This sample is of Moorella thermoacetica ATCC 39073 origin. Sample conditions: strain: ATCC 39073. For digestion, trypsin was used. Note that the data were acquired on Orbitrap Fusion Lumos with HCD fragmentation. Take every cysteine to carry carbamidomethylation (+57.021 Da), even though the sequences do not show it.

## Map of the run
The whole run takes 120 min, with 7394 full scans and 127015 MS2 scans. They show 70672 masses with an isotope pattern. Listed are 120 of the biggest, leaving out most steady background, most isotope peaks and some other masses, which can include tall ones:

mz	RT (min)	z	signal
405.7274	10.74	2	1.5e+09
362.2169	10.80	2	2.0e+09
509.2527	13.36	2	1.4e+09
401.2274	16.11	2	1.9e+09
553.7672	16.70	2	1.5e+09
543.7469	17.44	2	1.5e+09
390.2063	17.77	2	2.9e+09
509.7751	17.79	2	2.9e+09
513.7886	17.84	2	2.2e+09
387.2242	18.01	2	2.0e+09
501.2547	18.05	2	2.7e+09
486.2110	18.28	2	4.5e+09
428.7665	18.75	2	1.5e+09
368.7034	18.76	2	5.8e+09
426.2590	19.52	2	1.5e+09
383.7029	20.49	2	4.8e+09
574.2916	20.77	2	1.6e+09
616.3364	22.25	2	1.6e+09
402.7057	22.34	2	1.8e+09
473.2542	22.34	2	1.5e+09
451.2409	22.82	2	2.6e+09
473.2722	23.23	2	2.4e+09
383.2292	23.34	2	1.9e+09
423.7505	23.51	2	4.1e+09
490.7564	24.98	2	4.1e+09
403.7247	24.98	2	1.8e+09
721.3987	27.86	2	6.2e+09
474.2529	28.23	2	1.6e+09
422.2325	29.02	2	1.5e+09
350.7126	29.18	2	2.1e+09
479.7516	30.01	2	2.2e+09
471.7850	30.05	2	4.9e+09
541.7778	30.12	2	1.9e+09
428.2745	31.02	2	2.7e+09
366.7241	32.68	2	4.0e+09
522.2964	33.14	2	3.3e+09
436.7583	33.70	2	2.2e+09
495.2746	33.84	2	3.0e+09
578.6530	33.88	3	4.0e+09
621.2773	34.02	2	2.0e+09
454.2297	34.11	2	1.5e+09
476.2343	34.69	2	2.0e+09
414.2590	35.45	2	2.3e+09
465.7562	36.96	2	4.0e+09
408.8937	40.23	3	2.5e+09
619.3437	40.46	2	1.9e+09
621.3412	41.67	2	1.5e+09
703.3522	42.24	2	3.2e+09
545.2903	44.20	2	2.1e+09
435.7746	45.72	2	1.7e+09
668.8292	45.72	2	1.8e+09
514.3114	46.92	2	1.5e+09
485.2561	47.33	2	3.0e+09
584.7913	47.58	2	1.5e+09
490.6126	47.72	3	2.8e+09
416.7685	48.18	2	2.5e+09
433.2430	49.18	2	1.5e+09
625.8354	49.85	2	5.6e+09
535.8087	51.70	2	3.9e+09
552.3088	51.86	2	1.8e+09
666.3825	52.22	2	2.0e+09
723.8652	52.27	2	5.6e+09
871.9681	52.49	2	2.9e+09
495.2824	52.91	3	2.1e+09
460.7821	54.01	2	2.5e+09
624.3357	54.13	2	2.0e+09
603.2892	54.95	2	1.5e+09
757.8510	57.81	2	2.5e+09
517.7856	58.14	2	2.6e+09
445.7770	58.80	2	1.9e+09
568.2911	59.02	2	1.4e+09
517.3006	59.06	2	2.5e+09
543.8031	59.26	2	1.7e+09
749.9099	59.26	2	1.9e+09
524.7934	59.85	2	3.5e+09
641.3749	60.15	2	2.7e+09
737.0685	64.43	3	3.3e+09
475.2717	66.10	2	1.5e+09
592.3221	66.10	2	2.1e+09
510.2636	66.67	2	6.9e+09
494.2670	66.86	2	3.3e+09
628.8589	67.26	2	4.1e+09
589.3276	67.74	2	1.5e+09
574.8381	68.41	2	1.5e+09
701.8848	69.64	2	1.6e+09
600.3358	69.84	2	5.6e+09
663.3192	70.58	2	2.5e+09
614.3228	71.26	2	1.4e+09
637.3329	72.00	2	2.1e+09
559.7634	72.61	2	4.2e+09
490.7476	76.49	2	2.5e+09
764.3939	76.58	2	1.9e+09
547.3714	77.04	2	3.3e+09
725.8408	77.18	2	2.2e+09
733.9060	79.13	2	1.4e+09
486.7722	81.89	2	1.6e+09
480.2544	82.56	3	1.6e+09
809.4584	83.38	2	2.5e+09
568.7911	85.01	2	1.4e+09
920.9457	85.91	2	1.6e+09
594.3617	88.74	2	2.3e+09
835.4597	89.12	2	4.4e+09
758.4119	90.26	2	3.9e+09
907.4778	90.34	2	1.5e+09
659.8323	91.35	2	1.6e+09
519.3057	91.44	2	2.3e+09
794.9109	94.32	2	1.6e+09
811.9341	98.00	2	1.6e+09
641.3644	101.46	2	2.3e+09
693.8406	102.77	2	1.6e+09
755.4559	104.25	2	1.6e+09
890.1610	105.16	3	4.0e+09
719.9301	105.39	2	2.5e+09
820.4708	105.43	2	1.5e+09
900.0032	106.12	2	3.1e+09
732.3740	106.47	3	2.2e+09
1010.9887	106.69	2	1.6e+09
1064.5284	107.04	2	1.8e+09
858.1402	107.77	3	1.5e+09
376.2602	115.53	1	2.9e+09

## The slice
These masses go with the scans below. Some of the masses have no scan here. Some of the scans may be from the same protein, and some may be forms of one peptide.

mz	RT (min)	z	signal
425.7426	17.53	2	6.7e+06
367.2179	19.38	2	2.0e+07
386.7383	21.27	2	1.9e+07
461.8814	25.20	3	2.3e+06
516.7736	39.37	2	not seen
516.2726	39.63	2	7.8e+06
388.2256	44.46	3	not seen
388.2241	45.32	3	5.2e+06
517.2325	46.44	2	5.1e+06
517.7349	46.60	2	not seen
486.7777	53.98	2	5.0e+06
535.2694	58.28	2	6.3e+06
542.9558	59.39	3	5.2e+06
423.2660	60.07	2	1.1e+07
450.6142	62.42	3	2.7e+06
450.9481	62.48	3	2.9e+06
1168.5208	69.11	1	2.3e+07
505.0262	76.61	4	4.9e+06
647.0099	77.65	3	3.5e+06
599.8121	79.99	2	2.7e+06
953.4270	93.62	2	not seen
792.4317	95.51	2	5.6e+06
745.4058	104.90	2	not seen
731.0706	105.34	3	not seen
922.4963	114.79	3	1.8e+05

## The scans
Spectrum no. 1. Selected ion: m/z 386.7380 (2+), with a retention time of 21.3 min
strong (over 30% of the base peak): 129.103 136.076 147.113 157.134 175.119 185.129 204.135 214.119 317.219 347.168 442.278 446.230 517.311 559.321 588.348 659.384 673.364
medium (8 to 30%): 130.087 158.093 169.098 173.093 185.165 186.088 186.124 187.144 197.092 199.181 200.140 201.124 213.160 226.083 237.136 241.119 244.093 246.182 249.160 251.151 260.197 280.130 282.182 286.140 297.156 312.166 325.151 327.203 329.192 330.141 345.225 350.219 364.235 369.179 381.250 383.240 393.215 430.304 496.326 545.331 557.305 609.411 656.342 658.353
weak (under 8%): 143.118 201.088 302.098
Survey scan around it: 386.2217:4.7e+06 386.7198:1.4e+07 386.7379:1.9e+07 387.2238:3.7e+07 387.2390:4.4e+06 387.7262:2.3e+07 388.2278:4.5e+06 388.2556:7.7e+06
Peptide: LAAATLGR, 0.85; else LAAQTIR, 0.15
More than one sequence is compatible with the scan.
Explained peaks for the first candidate: 175.119 y1 +R, 345.225 y3 +LG, 517.311 y5 +AT, 588.348 y6 +A, 659.384 y7 +A, 185.129 b2 +LA, 327.203 b4 +AA, 158.093 y1-NH3, 157.134 a2, 214.119 int. AAA

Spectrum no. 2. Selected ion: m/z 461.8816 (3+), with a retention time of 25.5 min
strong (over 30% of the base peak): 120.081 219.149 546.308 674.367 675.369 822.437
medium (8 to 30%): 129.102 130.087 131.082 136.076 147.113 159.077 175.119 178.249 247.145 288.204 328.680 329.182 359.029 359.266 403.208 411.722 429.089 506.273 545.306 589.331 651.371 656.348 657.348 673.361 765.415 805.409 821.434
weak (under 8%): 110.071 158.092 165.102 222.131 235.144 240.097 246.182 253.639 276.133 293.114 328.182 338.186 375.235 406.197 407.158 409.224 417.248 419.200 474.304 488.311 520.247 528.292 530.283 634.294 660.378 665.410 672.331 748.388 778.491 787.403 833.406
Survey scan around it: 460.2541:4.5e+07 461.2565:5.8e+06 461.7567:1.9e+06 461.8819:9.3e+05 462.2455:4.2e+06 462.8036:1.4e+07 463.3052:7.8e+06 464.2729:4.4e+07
Peptide: RDFTNEDPAYR, 0.90
Explained peaks: 175.119 y1 +R, 338.186 y2 +Y, 409.224 y3 +A, 506.273 y4 +P, 253.639 y4^2, 419.200 b3 +RDF, 520.247 b4 +T, 634.294 b5 +N, 158.092 y1-NH3, 120.081 immonium F, 136.076 immonium Y
Probable second peptide in the scan: TGNYELVK, charge 2, m/z 462.25; its peaks: 147.113 y1, 159.077 b2, 246.182 y2, 359.266 y3, 488.311 y4, 651.371 y5, 765.415 y6, 822.437 y7

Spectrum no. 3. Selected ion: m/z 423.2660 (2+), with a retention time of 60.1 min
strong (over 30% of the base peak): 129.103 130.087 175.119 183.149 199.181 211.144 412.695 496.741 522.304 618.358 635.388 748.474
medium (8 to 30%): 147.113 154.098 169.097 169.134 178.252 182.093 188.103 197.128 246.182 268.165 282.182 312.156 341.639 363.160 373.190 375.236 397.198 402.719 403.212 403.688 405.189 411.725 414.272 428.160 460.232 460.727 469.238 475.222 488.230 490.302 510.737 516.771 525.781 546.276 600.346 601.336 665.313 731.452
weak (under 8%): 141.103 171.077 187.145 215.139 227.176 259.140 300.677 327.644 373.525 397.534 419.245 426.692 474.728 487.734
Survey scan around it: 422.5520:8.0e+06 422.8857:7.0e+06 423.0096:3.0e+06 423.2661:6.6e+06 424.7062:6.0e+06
Peptide: PLLFVTR, 0.98
Explained peaks: 175.119 y1 +R, 375.236 y3 +VT, 522.304 y4 +F, 635.388 y5 +L, 748.474 y6 +L, 211.144 b2 +PL, 259.140 y2-NH3, 618.358 y5-NH3, 731.452 y6-NH3, 183.149 a2

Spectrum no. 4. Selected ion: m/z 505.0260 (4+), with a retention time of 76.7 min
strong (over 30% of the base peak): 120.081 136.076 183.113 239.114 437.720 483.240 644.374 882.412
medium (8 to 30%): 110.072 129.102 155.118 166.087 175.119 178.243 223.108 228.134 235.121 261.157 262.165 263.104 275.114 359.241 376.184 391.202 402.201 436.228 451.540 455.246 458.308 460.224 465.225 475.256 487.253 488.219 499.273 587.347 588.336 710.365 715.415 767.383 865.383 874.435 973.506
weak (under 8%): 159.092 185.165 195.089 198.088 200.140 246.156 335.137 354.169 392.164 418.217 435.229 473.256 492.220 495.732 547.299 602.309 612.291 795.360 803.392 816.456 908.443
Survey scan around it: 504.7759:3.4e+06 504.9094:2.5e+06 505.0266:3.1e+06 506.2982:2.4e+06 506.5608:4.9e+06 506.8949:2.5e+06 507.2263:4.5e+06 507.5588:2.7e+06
Peptide: HPHVFGQAVLNTAGEVLAR picked at isotope +1, 0.80; else HPHVFGQAVLDTAGEVLAR, 0.10
More than one sequence is compatible with the scan.
Explained peaks for the first candidate: 175.119 y1 +R, 246.156 y2 +A, 359.241 y3 +L, 458.308 y4 +V, 587.347 y5 +E, 644.374 y6 +G, 715.415 y7 +A, 816.456 y8 +T, 235.121 b2 +HP, 803.392 b7, 402.201 b7^2, 874.435 b8 +A, 437.720 b8^2, 973.506 b9 +V, 487.253 b9^2, 354.169 b3-H2O, 200.140 int. LN-CO, 228.134 int. LN, 110.072 immonium H, 120.081 immonium F

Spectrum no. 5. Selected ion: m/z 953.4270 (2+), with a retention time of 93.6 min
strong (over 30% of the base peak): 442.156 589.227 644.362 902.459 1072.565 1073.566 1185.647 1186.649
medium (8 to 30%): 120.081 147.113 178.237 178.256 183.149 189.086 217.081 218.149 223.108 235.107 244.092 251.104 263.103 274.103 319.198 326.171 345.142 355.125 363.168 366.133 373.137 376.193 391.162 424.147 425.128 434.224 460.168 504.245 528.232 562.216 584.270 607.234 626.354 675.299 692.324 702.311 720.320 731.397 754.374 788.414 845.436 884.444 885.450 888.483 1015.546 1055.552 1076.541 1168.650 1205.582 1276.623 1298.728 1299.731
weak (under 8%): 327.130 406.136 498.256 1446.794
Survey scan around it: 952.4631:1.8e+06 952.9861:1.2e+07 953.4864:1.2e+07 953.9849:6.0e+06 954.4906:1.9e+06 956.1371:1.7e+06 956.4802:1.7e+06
Peptide: SYDYTAEGMALSLEEAR, 0.90
Explained peaks: 504.245 y4, 888.483 y8, 1076.541 y10 +GM, 1205.582 y11 +E, 1276.623 y12 +A, 251.104 b2 +SY, 366.133 b3 +D, 223.108 a2
Probable second peptide in the scan: SEGADFIIGIGGGSPLDTAK, charge 2, m/z 952.99; its peaks: 147.113 y1, 217.081 b2, 218.149 y2, 274.103 b3, 319.198 y3, 345.142 b4, 434.224 y4, 460.168 b5, 607.234 b6, 644.362 y6, 720.320 b7, 731.397 y7, 788.414 y8, 845.436 y9, 902.459 y10, 1015.546 y11, 1072.565 y12, 1185.647 y13, 1298.728 y14

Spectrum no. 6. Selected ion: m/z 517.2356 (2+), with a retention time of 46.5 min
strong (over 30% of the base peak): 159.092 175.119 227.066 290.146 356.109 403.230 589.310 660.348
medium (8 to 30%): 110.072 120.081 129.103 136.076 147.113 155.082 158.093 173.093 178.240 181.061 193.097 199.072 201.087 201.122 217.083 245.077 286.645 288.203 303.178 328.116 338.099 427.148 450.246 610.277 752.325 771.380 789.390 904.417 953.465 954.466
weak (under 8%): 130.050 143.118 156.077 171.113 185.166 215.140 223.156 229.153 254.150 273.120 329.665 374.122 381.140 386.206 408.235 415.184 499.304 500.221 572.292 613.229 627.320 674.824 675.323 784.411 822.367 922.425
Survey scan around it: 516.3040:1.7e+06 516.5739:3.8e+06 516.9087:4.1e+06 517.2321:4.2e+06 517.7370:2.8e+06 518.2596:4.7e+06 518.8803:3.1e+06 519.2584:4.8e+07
Peptide: EDEAWLDR, 0.99
Explained peaks: 175.119 y1 +R, 290.146 y2 +D, 403.230 y3 +L, 589.310 y4 +W, 660.348 y5 +A, 789.390 y6 +E, 904.417 y7 +D, 245.077 b2 +ED, 374.122 b3 +E, 158.093 y1-NH3, 273.120 y2-NH3, 386.206 y3-NH3, 286.645 y4-NH3^2, 771.380 y6-H2O, 227.066 b2-H2O, 356.109 b3-H2O, 427.148 b4-H2O, 613.229 b5-H2O, 217.083 a2, 159.092 immonium W
Probable second peptide in the scan: EAAGEHPFVCFGAR, charge 3, m/z 516.57; its peaks: 201.087 b2, 303.178 y3, 450.246 y4, 610.277 y5, 953.465 y8

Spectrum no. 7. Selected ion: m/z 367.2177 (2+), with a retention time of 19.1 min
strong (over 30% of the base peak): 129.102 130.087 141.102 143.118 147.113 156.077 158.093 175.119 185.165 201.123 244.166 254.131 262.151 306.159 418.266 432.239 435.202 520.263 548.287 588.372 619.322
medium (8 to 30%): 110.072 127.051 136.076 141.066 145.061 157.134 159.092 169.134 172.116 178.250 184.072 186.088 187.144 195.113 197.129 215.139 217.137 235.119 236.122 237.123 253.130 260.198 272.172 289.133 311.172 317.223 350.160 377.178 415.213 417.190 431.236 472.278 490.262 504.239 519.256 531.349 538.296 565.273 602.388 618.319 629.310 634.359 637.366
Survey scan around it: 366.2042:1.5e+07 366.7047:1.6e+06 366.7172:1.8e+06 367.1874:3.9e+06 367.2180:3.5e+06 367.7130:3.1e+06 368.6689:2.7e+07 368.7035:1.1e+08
Peptide: GSGLTGLK picked at isotope +1, 0.99
Explained peaks: 147.113 y1 +K, 260.198 y2 +L, 317.223 y3 +G, 418.266 y4 +T, 531.349 y5 +L, 588.372 y6 +G, 145.061 b2 +GS, 129.102 y1-H2O, 130.087 y1-NH3, 201.123 y4-NH3^2, 127.051 b2-H2O, 184.072 b3-H2O

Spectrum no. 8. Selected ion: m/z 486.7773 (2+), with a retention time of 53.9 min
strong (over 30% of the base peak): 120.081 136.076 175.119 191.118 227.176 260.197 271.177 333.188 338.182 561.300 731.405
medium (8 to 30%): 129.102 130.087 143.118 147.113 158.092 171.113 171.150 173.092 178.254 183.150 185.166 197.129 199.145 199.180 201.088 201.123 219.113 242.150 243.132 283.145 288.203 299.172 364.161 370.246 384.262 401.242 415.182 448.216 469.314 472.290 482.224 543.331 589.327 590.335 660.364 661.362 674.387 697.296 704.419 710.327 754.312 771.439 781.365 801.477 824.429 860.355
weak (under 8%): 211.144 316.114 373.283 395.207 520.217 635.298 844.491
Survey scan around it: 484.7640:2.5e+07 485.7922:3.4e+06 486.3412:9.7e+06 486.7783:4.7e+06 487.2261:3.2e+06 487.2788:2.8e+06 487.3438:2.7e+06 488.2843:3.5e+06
Peptide: AGLGILDGTR, 0.99
Explained peaks: 175.119 y1 +R, 333.188 y3 +GT, 448.216 y4 +D, 561.300 y5 +L, 674.387 y6 +I, 731.405 y7 +G, 844.491 y8 +L, 242.150 b3 +AGL, 299.172 b4 +G, 158.092 y1-NH3, 271.177 a4

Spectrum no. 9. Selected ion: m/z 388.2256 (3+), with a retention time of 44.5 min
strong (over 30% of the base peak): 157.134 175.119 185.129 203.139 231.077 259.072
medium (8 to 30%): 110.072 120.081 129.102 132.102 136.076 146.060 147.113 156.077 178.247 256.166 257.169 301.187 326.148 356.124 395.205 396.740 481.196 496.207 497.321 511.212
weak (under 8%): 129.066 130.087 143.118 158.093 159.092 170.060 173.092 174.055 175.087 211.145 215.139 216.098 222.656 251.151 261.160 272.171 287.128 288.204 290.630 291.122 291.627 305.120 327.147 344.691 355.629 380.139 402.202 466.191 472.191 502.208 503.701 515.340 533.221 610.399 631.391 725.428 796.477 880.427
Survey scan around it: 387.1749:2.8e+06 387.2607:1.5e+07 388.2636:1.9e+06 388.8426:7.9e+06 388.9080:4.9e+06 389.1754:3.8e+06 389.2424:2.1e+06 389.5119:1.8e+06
Peptide: GAELHLQLPGK, 0.90
Explained peaks: 147.113 y1 +K, 301.187 y3 +PG, 396.740 y7^2, 129.066 b2 +GA, 129.102 y1-H2O, 130.087 y1-NH3, 110.072 immonium H
Probable second peptide in the scan: LAALADLPKPR, charge 3, m/z 388.91; its peaks: 175.119 y1, 185.129 b2, 256.166 b3, 272.171 y2, 497.321 y4, 610.399 y5, 725.428 y6

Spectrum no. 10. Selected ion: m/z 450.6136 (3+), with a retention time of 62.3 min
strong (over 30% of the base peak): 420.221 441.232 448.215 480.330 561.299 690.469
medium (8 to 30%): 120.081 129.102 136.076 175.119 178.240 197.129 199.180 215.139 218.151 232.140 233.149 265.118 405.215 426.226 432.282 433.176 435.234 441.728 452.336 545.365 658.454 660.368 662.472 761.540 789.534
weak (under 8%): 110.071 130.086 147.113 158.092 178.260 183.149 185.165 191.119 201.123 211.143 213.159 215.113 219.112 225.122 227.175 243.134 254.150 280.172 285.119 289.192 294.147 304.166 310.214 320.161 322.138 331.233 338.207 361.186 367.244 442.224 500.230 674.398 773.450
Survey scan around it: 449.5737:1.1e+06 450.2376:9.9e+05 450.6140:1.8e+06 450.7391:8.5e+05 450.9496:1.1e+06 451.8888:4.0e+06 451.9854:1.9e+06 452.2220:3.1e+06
Peptide: RPLIPLVISEGR, 0.99
Explained peaks: 175.119 y1 +R, 232.140 y2 +G, 361.186 y3 +E, 448.215 y4 +S, 561.299 y5 +I, 660.368 y6 +V, 773.450 y7 +L, 367.244 b3 +RPL, 480.330 b4 +I, 289.192 b5^2 +P, 690.469 b6 +L, 789.534 b7 +V, 158.092 y1-NH3, 215.113 y2-NH3, 452.336 a4, 662.472 a6, 761.540 a7, 310.214 int. PLV
Probable second peptide in the scan: ELLITLAK, charge 2, m/z 450.79; its peaks: 147.113 y1, 218.151 y2, 243.134 b2, 331.233 y3, 432.282 y4, 545.365 y5, 658.454 y6

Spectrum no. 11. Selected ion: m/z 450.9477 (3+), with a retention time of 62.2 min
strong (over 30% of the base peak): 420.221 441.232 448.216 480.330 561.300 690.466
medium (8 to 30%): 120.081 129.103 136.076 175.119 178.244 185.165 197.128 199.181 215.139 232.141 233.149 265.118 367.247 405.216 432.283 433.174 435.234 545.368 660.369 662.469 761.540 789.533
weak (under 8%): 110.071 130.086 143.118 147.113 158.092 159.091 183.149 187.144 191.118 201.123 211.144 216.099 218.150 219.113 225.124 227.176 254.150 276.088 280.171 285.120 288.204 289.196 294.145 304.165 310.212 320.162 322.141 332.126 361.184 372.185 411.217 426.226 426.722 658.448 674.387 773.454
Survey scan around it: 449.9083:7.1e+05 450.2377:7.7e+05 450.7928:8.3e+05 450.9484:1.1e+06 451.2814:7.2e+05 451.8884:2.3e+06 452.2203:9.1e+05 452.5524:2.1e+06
Peptide: RPLIPLVISEGR picked at isotope +1, 0.99
Explained peaks: 175.119 y1 +R, 232.141 y2 +G, 361.184 y3 +E, 448.216 y4 +S, 561.300 y5 +I, 660.369 y6 +V, 773.454 y7 +L, 367.247 b3 +RPL, 480.330 b4 +I, 289.196 b5^2 +P, 690.466 b6 +L, 789.533 b7 +V, 158.092 y1-NH3, 216.099 y4-NH3^2, 662.469 a6, 761.540 a7, 310.212 int. PLV

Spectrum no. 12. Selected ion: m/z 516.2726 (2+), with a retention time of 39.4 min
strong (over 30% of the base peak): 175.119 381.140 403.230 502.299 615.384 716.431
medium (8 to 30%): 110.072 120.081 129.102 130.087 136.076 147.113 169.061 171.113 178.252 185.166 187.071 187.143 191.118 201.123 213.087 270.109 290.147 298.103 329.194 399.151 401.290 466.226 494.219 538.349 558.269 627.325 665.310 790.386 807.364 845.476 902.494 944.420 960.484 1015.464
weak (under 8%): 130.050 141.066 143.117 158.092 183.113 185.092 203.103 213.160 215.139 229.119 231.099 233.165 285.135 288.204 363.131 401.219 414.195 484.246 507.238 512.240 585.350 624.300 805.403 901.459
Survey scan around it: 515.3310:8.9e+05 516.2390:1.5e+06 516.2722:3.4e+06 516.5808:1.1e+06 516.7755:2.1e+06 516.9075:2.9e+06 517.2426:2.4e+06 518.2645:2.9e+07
Peptide: EGETLVLDR, 0.99
Explained peaks: 175.119 y1 +R, 290.147 y2 +D, 403.230 y3 +L, 502.299 y4 +V, 615.384 y5 +L, 716.431 y6 +T, 845.476 y7 +E, 902.494 y8 +G, 187.071 b2 +EG, 158.092 y1-NH3, 169.061 b2-H2O, 298.103 b3-H2O, 399.151 b4-H2O, 512.240 b5-H2O, 185.166 int. LV-CO, 187.143 int. TL-CO, 201.123 int. LD-CO, 203.103 int. ET-CO, 213.087 int. ET-H2O, 213.160 int. LV, 215.139 int. TL, 229.119 int. LD, 231.099 int. ET

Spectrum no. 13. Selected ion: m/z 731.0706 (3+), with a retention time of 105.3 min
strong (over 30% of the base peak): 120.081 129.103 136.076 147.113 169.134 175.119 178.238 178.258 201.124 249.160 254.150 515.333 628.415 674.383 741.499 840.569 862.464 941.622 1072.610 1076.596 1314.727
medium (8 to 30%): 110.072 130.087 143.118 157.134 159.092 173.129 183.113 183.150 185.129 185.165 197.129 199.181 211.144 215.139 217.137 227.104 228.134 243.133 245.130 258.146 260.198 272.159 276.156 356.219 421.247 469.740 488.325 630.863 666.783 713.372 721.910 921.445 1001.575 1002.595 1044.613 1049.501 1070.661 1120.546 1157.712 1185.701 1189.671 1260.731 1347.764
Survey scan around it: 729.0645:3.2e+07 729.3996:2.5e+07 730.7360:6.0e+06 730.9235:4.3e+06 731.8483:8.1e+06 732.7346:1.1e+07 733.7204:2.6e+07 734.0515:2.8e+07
Peptide: IAVGHQAEDQAETVLLNLLR picked at isotope +1, 0.99
Explained peaks: 175.119 y1 +R, 515.333 y4 +NLL, 628.415 y5 +L, 741.499 y6 +L, 840.569 y7 +V, 941.622 y8 +T, 1070.661 y9 +E, 185.129 b2 +IA, 921.445 b9, 1049.501 b10 +Q, 1120.546 b11 +A, 157.134 a2, 228.134 int. AVG, 110.072 immonium H

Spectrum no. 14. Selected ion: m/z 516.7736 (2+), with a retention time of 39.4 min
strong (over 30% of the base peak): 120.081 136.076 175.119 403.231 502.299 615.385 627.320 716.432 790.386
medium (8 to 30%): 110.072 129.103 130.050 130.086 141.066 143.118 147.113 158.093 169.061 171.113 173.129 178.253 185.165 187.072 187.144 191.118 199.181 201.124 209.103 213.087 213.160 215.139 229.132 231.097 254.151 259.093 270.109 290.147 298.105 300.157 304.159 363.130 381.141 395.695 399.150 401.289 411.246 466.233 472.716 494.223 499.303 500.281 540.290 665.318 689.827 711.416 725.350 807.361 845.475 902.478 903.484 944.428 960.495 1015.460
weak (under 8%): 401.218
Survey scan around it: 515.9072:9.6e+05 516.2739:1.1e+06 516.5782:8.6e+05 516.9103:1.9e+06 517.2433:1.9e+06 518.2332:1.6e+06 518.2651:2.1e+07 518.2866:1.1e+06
Peptide: EGETLVLDR picked at isotope +1, 0.99
Explained peaks: 175.119 y1 +R, 290.147 y2 +D, 403.231 y3 +L, 502.299 y4 +V, 615.385 y5 +L, 716.432 y6 +T, 845.475 y7 +E, 187.072 b2 +EG, 158.093 y1-NH3, 169.061 b2-H2O, 298.105 b3-H2O, 399.150 b4-H2O

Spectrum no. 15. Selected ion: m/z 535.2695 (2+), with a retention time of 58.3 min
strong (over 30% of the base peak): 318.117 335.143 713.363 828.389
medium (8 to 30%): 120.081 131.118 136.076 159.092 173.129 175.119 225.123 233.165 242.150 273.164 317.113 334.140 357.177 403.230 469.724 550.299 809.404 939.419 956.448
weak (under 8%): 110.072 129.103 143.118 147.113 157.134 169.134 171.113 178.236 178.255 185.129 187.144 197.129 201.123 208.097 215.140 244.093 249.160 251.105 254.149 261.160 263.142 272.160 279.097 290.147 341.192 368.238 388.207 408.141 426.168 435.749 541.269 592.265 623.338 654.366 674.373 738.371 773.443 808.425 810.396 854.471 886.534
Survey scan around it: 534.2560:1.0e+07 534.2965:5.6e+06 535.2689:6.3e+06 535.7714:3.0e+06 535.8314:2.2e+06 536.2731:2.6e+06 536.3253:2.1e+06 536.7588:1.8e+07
Peptide: LQDYFIDR, 0.99
Explained peaks: 175.119 y1 +R, 290.147 y2 +D, 403.230 y3 +I, 550.299 y4 +F, 713.363 y5 +Y, 828.389 y6 +D, 956.448 y7 +Q, 242.150 b2 +LQ, 357.177 b3 +D, 939.419 y7-NH3, 469.724 y7-H2O^2, 225.123 b2-NH3, 233.165 int. FI-CO, 244.093 int. QD, 251.105 int. DY-CO, 261.160 int. FI, 279.097 int. DY, 426.168 int. DYF, 120.081 immonium F, 136.076 immonium Y

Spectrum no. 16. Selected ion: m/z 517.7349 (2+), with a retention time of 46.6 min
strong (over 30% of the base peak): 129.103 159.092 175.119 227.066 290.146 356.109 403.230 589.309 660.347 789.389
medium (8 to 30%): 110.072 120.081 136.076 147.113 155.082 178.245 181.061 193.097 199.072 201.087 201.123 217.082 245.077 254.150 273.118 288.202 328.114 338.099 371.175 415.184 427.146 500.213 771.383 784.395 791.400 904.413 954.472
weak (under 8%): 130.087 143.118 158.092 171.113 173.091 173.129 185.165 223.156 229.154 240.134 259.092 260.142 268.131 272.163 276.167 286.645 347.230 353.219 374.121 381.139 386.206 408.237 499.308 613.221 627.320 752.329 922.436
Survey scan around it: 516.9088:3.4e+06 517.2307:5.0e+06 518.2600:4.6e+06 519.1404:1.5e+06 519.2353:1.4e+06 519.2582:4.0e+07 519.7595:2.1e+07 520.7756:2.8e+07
Peptide: EDEAWLDR picked at isotope +1, 0.99
Explained peaks: 175.119 y1 +R, 290.146 y2 +D, 403.230 y3 +L, 589.309 y4 +W, 660.347 y5 +A, 789.389 y6 +E, 904.413 y7 +D, 245.077 b2 +ED, 374.121 b3 +E, 158.092 y1-NH3, 273.118 y2-NH3, 386.206 y3-NH3, 286.645 y4-NH3^2, 771.383 y6-H2O, 227.066 b2-H2O, 356.109 b3-H2O, 427.146 b4-H2O, 613.221 b5-H2O, 217.082 a2, 173.091 int. EA-CO, 201.087 int. EA, 159.092 immonium W

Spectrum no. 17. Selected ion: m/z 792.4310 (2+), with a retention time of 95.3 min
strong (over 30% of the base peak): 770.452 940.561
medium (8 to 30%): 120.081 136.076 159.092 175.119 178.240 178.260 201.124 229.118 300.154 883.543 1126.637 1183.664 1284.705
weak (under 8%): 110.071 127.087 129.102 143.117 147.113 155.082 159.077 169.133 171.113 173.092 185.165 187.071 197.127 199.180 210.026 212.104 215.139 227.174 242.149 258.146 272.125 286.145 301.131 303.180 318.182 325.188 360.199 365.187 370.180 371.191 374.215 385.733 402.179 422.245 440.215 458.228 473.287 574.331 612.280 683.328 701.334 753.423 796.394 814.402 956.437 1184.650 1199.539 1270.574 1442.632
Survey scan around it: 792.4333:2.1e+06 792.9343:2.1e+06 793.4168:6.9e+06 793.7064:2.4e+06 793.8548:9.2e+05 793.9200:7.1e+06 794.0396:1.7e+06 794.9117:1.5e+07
Peptide: DLATGWGLPVTVAQR, 0.99
Explained peaks: 175.119 y1 +R, 303.180 y2 +Q, 374.215 y3 +A, 473.287 y4 +V, 574.331 y5 +T, 770.452 y7 +PV, 385.733 y7^2, 883.543 y8 +L, 940.561 y9 +G, 1126.637 y10 +W, 1183.664 y11 +G, 1284.705 y12 +T, 229.118 b2 +DL, 300.154 b3 +A, 458.228 b5 +TG, 701.334 b7 +WG, 814.402 b8 +L, 753.423 y7-NH3, 440.215 b5-H2O, 683.328 b7-H2O, 796.394 b8-H2O, 201.124 a2, 155.082 int. AT-H2O, 159.077 int. TG, 169.133 int. PV-CO, 173.092 int. AT, 197.127 int. PV, 301.131 int. GWG, 402.179 int. TGWG, 159.092 immonium W
Probable second peptide in the scan: VAFVYVGPVGDAGWSWAHDQGR, charge 3, m/z 792.05; its peaks: 171.113 b2, 318.182 b3, 360.199 y3, 956.437 y8, 1199.539 y10, 1270.574 y11, 1442.632 y13

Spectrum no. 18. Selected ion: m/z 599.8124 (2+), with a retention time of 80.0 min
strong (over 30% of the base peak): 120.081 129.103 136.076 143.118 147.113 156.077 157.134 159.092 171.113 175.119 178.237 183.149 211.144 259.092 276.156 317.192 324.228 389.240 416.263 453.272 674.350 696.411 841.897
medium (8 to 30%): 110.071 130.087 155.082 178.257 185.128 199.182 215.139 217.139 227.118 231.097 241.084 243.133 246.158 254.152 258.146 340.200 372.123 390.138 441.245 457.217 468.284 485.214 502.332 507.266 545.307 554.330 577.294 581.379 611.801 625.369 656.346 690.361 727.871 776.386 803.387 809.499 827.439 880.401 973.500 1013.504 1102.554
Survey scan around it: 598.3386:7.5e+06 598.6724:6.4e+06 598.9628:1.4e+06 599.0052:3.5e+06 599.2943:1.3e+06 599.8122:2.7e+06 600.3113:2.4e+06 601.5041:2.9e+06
Peptide: EEMLAAITLAH, 0.99
Explained peaks: 156.077 y1 +H, 227.118 y2 +A, 340.200 y3 +L, 441.245 y4 +T, 554.330 y5 +I, 625.369 y6 +A, 696.411 y7 +A, 809.499 y8 +L, 259.092 b2 +EE, 390.138 b3 +M, 241.084 b2-H2O, 372.123 b3-H2O, 485.214 b4-H2O, 231.097 a2, 110.071 immonium H

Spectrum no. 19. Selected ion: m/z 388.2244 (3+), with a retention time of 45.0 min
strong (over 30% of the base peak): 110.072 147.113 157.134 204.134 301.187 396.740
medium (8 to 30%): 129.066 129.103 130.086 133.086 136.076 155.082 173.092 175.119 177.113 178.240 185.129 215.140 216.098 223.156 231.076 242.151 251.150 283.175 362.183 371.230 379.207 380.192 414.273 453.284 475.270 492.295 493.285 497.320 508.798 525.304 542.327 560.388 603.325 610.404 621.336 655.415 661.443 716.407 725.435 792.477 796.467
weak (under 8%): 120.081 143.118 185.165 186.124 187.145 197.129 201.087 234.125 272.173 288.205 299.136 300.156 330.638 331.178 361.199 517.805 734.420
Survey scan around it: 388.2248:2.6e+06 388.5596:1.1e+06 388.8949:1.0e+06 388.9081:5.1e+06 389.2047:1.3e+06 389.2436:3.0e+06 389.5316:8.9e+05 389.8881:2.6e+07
The same precursor as scan 9 and at about the same time. Shared peaks include scan 9's b2, y1, y3 and y7^2.
Peptide: GAELHLQLPGK, 0.99
Explained peaks: 147.113 y1 +K, 204.134 y2 +G, 301.187 y3 +P, 414.273 y4 +L, 542.327 y5 +Q, 655.415 y6 +L, 792.477 y7 +H, 396.740 y7^2, 453.284 y8^2 +L, 517.805 y9^2 +E, 129.066 b2 +GA, 621.336 b6, 129.103 y1-H2O, 130.086 y1-NH3, 186.124 y2-H2O, 283.175 y3-H2O, 525.304 y5-NH3, 508.798 y9-H2O^2, 603.325 b6-H2O, 155.082 int. PG, 173.092 int. AE-CO, 201.087 int. AE, 223.156 int. LH-CO, 242.151 int. LQ, 251.150 int. LH, 362.183 int. ELH-H2O, 379.207 int. HLQ, 380.192 int. ELH, 492.295 int. LHLQ, 110.072 immonium H
Probable second peptide in the scan: LAALADLPKPR, charge 3, m/z 388.91; its peaks: 175.119 y1, 185.129 b2, 272.173 y2, 497.320 y4, 610.404 y5, 725.435 y6, 796.467 y7

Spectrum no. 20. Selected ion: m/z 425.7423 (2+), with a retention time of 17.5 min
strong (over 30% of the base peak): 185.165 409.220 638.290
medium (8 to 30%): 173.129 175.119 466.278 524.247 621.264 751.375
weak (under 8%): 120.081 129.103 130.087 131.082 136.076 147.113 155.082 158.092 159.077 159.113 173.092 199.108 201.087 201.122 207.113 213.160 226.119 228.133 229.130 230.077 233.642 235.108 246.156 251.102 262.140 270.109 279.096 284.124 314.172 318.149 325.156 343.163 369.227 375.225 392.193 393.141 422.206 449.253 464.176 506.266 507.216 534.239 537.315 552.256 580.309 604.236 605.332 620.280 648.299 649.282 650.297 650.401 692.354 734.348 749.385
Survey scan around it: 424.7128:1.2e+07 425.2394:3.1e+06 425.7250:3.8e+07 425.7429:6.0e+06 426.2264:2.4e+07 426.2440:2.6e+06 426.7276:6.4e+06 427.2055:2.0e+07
Peptide: AEIAPPPR, 0.90
Explained peaks: 175.119 y1 +R, 369.227 y3 +PP, 466.278 y4 +P, 233.642 y4^2, 537.315 y5 +A, 650.401 y6 +I, 201.087 b2 +AE, 314.172 b3 +I, 158.092 y1-NH3, 449.253 y4-NH3, 173.092 a2

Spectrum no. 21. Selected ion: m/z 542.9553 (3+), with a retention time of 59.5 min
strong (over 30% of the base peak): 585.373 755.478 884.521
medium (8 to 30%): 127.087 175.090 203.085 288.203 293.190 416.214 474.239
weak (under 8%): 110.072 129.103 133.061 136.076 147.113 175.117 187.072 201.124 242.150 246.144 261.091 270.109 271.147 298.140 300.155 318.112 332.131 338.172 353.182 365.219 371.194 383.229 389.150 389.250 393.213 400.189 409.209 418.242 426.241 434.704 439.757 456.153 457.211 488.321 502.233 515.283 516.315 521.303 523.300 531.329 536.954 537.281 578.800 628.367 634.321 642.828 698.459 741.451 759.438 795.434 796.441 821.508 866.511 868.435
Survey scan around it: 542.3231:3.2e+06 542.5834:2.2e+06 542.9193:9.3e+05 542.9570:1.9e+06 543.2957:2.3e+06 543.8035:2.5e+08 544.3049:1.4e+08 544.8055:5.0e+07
Peptide: QTIQDYHLLVPGDK, 0.90
Explained peaks: 147.113 y1 +K, 416.214 y4 +PGD, 515.283 y5 +V, 628.367 y6 +L, 741.451 y7 +L, 439.757 y8^2 +H, 578.800 y10^2 +DY, 642.828 y11^2 +Q, 129.103 y1-H2O, 634.321 y11-NH3^2, 434.704 b7-H2O^2, 536.954 p-H2O^3, 537.281 p-NH3^3, 110.072 immonium H, 136.076 immonium Y
Probable second peptide in the scan: AMEGLPVTIR, charge 2, m/z 543.80; its peaks: 175.117 y1, 203.085 b2, 288.203 y2, 389.150 b4, 389.250 y3, 488.321 y4, 502.233 b5, 585.373 y5, 698.459 y6, 755.478 y7, 884.521 y8

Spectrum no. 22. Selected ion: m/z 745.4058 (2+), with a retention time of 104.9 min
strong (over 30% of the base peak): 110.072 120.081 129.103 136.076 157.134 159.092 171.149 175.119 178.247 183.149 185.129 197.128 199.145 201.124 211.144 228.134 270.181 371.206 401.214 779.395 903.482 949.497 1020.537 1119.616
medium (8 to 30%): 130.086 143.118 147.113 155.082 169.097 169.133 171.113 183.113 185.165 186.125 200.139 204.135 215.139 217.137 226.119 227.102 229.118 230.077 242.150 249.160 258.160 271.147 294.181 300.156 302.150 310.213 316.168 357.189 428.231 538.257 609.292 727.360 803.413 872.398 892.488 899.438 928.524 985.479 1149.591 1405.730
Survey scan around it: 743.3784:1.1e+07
Peptide: IAWVAGLGLAEDFK, 0.99
Explained peaks: 147.113 y1 +K, 294.181 y2 +F, 538.257 y4 +ED, 609.292 y5 +A, 779.395 y7 +GL, 892.488 y8 +L, 949.497 y9 +G, 1020.537 y10 +A, 1119.616 y11 +V, 185.129 b2 +IA, 371.206 b3 +W, 129.103 y1-H2O, 130.086 y1-NH3, 157.134 a2, 228.134 int. VAG, 242.150 int. AGL, 428.231 int. AWVA, 120.081 immonium F, 159.092 immonium W

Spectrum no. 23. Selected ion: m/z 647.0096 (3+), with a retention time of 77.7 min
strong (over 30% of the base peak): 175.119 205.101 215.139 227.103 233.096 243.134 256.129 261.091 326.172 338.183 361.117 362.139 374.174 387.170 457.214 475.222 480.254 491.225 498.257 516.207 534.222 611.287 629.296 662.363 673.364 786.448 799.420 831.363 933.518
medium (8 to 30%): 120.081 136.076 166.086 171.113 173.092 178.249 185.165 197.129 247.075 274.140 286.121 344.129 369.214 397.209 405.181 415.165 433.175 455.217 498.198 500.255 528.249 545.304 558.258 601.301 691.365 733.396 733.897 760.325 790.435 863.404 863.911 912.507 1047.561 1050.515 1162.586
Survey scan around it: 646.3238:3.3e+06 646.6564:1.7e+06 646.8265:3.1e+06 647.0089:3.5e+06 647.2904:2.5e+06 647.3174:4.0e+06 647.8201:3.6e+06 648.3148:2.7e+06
Peptide: VAATMPEIDVIHPLYNR, 0.90
Explained peaks: 175.119 y1 +R, 662.363 y5, 799.420 y6 +H, 912.507 y7 +I, 733.396 y12^2, 171.113 b2 +VA, 136.076 immonium Y, 733.897 y12^2+i
Probable second peptide in the scan: MDNFIQELQR, charge 2, m/z 647.32; its peaks: 247.075 b2, 361.117 b3, 545.304 y4, 673.364 y5, 786.448 y6, 933.518 y7, 1047.561 y8, 1162.586 y9

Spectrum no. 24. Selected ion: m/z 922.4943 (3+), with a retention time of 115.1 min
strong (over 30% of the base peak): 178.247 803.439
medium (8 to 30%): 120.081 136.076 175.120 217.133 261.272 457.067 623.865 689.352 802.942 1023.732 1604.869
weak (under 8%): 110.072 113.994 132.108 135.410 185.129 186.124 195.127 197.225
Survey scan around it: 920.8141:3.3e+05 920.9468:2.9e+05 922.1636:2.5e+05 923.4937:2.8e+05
Peptide: none found

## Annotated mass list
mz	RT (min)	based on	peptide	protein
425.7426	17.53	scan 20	AEIAPPPR	tilS
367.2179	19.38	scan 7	GSGLTGLK picked at isotope +1	tilS
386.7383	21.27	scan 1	LAAATLGR	tilS
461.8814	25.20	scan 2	RDFTNEDPAYR	tilS
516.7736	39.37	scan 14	EGETLVLDR picked at isotope +1	tilS
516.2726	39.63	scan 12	EGETLVLDR	tilS
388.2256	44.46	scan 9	GAELHLQLPGK	tilS
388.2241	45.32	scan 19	GAELHLQLPGK	tilS
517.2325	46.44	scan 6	EDEAWLDR	tilS
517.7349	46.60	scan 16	EDEAWLDR picked at isotope +1	tilS
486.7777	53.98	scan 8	AGLGILDGTR	Aldo/keto reductase (Q2RHZ6)
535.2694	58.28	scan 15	LQDYFIDR	tilS
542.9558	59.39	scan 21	QTIQDYHLLVPGDK	tilS
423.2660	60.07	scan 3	PLLFVTR	tilS
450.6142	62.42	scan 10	RPLIPLVISEGR	tilS
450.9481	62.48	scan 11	RPLIPLVISEGR picked at isotope +1	tilS
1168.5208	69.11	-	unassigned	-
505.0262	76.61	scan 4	HPHVFGQAVLNTAGEVLAR picked at isotope +1 (uncertain)	MazG family protein (Q2RMB6), if the peptide is right
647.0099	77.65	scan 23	VAATMPEIDVIHPLYNR	Aldo/keto reductase (Q2RHZ6)
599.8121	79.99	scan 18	EEMLAAITLAH	Aldo/keto reductase (Q2RHZ6)
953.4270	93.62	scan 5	SYDYTAEGMALSLEEAR	Aldo/keto reductase (Q2RHZ6)
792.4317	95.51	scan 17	DLATGWGLPVTVAQR	tilS
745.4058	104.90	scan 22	IAWVAGLGLAEDFK	tilS
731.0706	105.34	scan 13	IAVGHQAEDQAETVLLNLLR picked at isotope +1	tilS
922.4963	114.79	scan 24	unassigned	-

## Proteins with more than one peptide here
- Scans 1, 2, 3, 6, 7, 9, 10, 11, 12, 13, 14, 15, 16, 17, 19, 20, 21 and 22: 14 peptides of tRNA(Ile)-lysidine synthase (tilS, Q2RM96). These scans cover residues 7-20, 71-85, 122-149, 161-167, 183-193, 247-255, 272-279, 311-321, 349-356, 363-370, 399-406 and 413-438 of its 455 residues.
- Scans 5, 8, 18 and 23: 4 peptides of Aldo/keto reductase (Moth_1641, Q2RHZ6). These scans cover residues 79-95 and 151-188 of its 315 residues.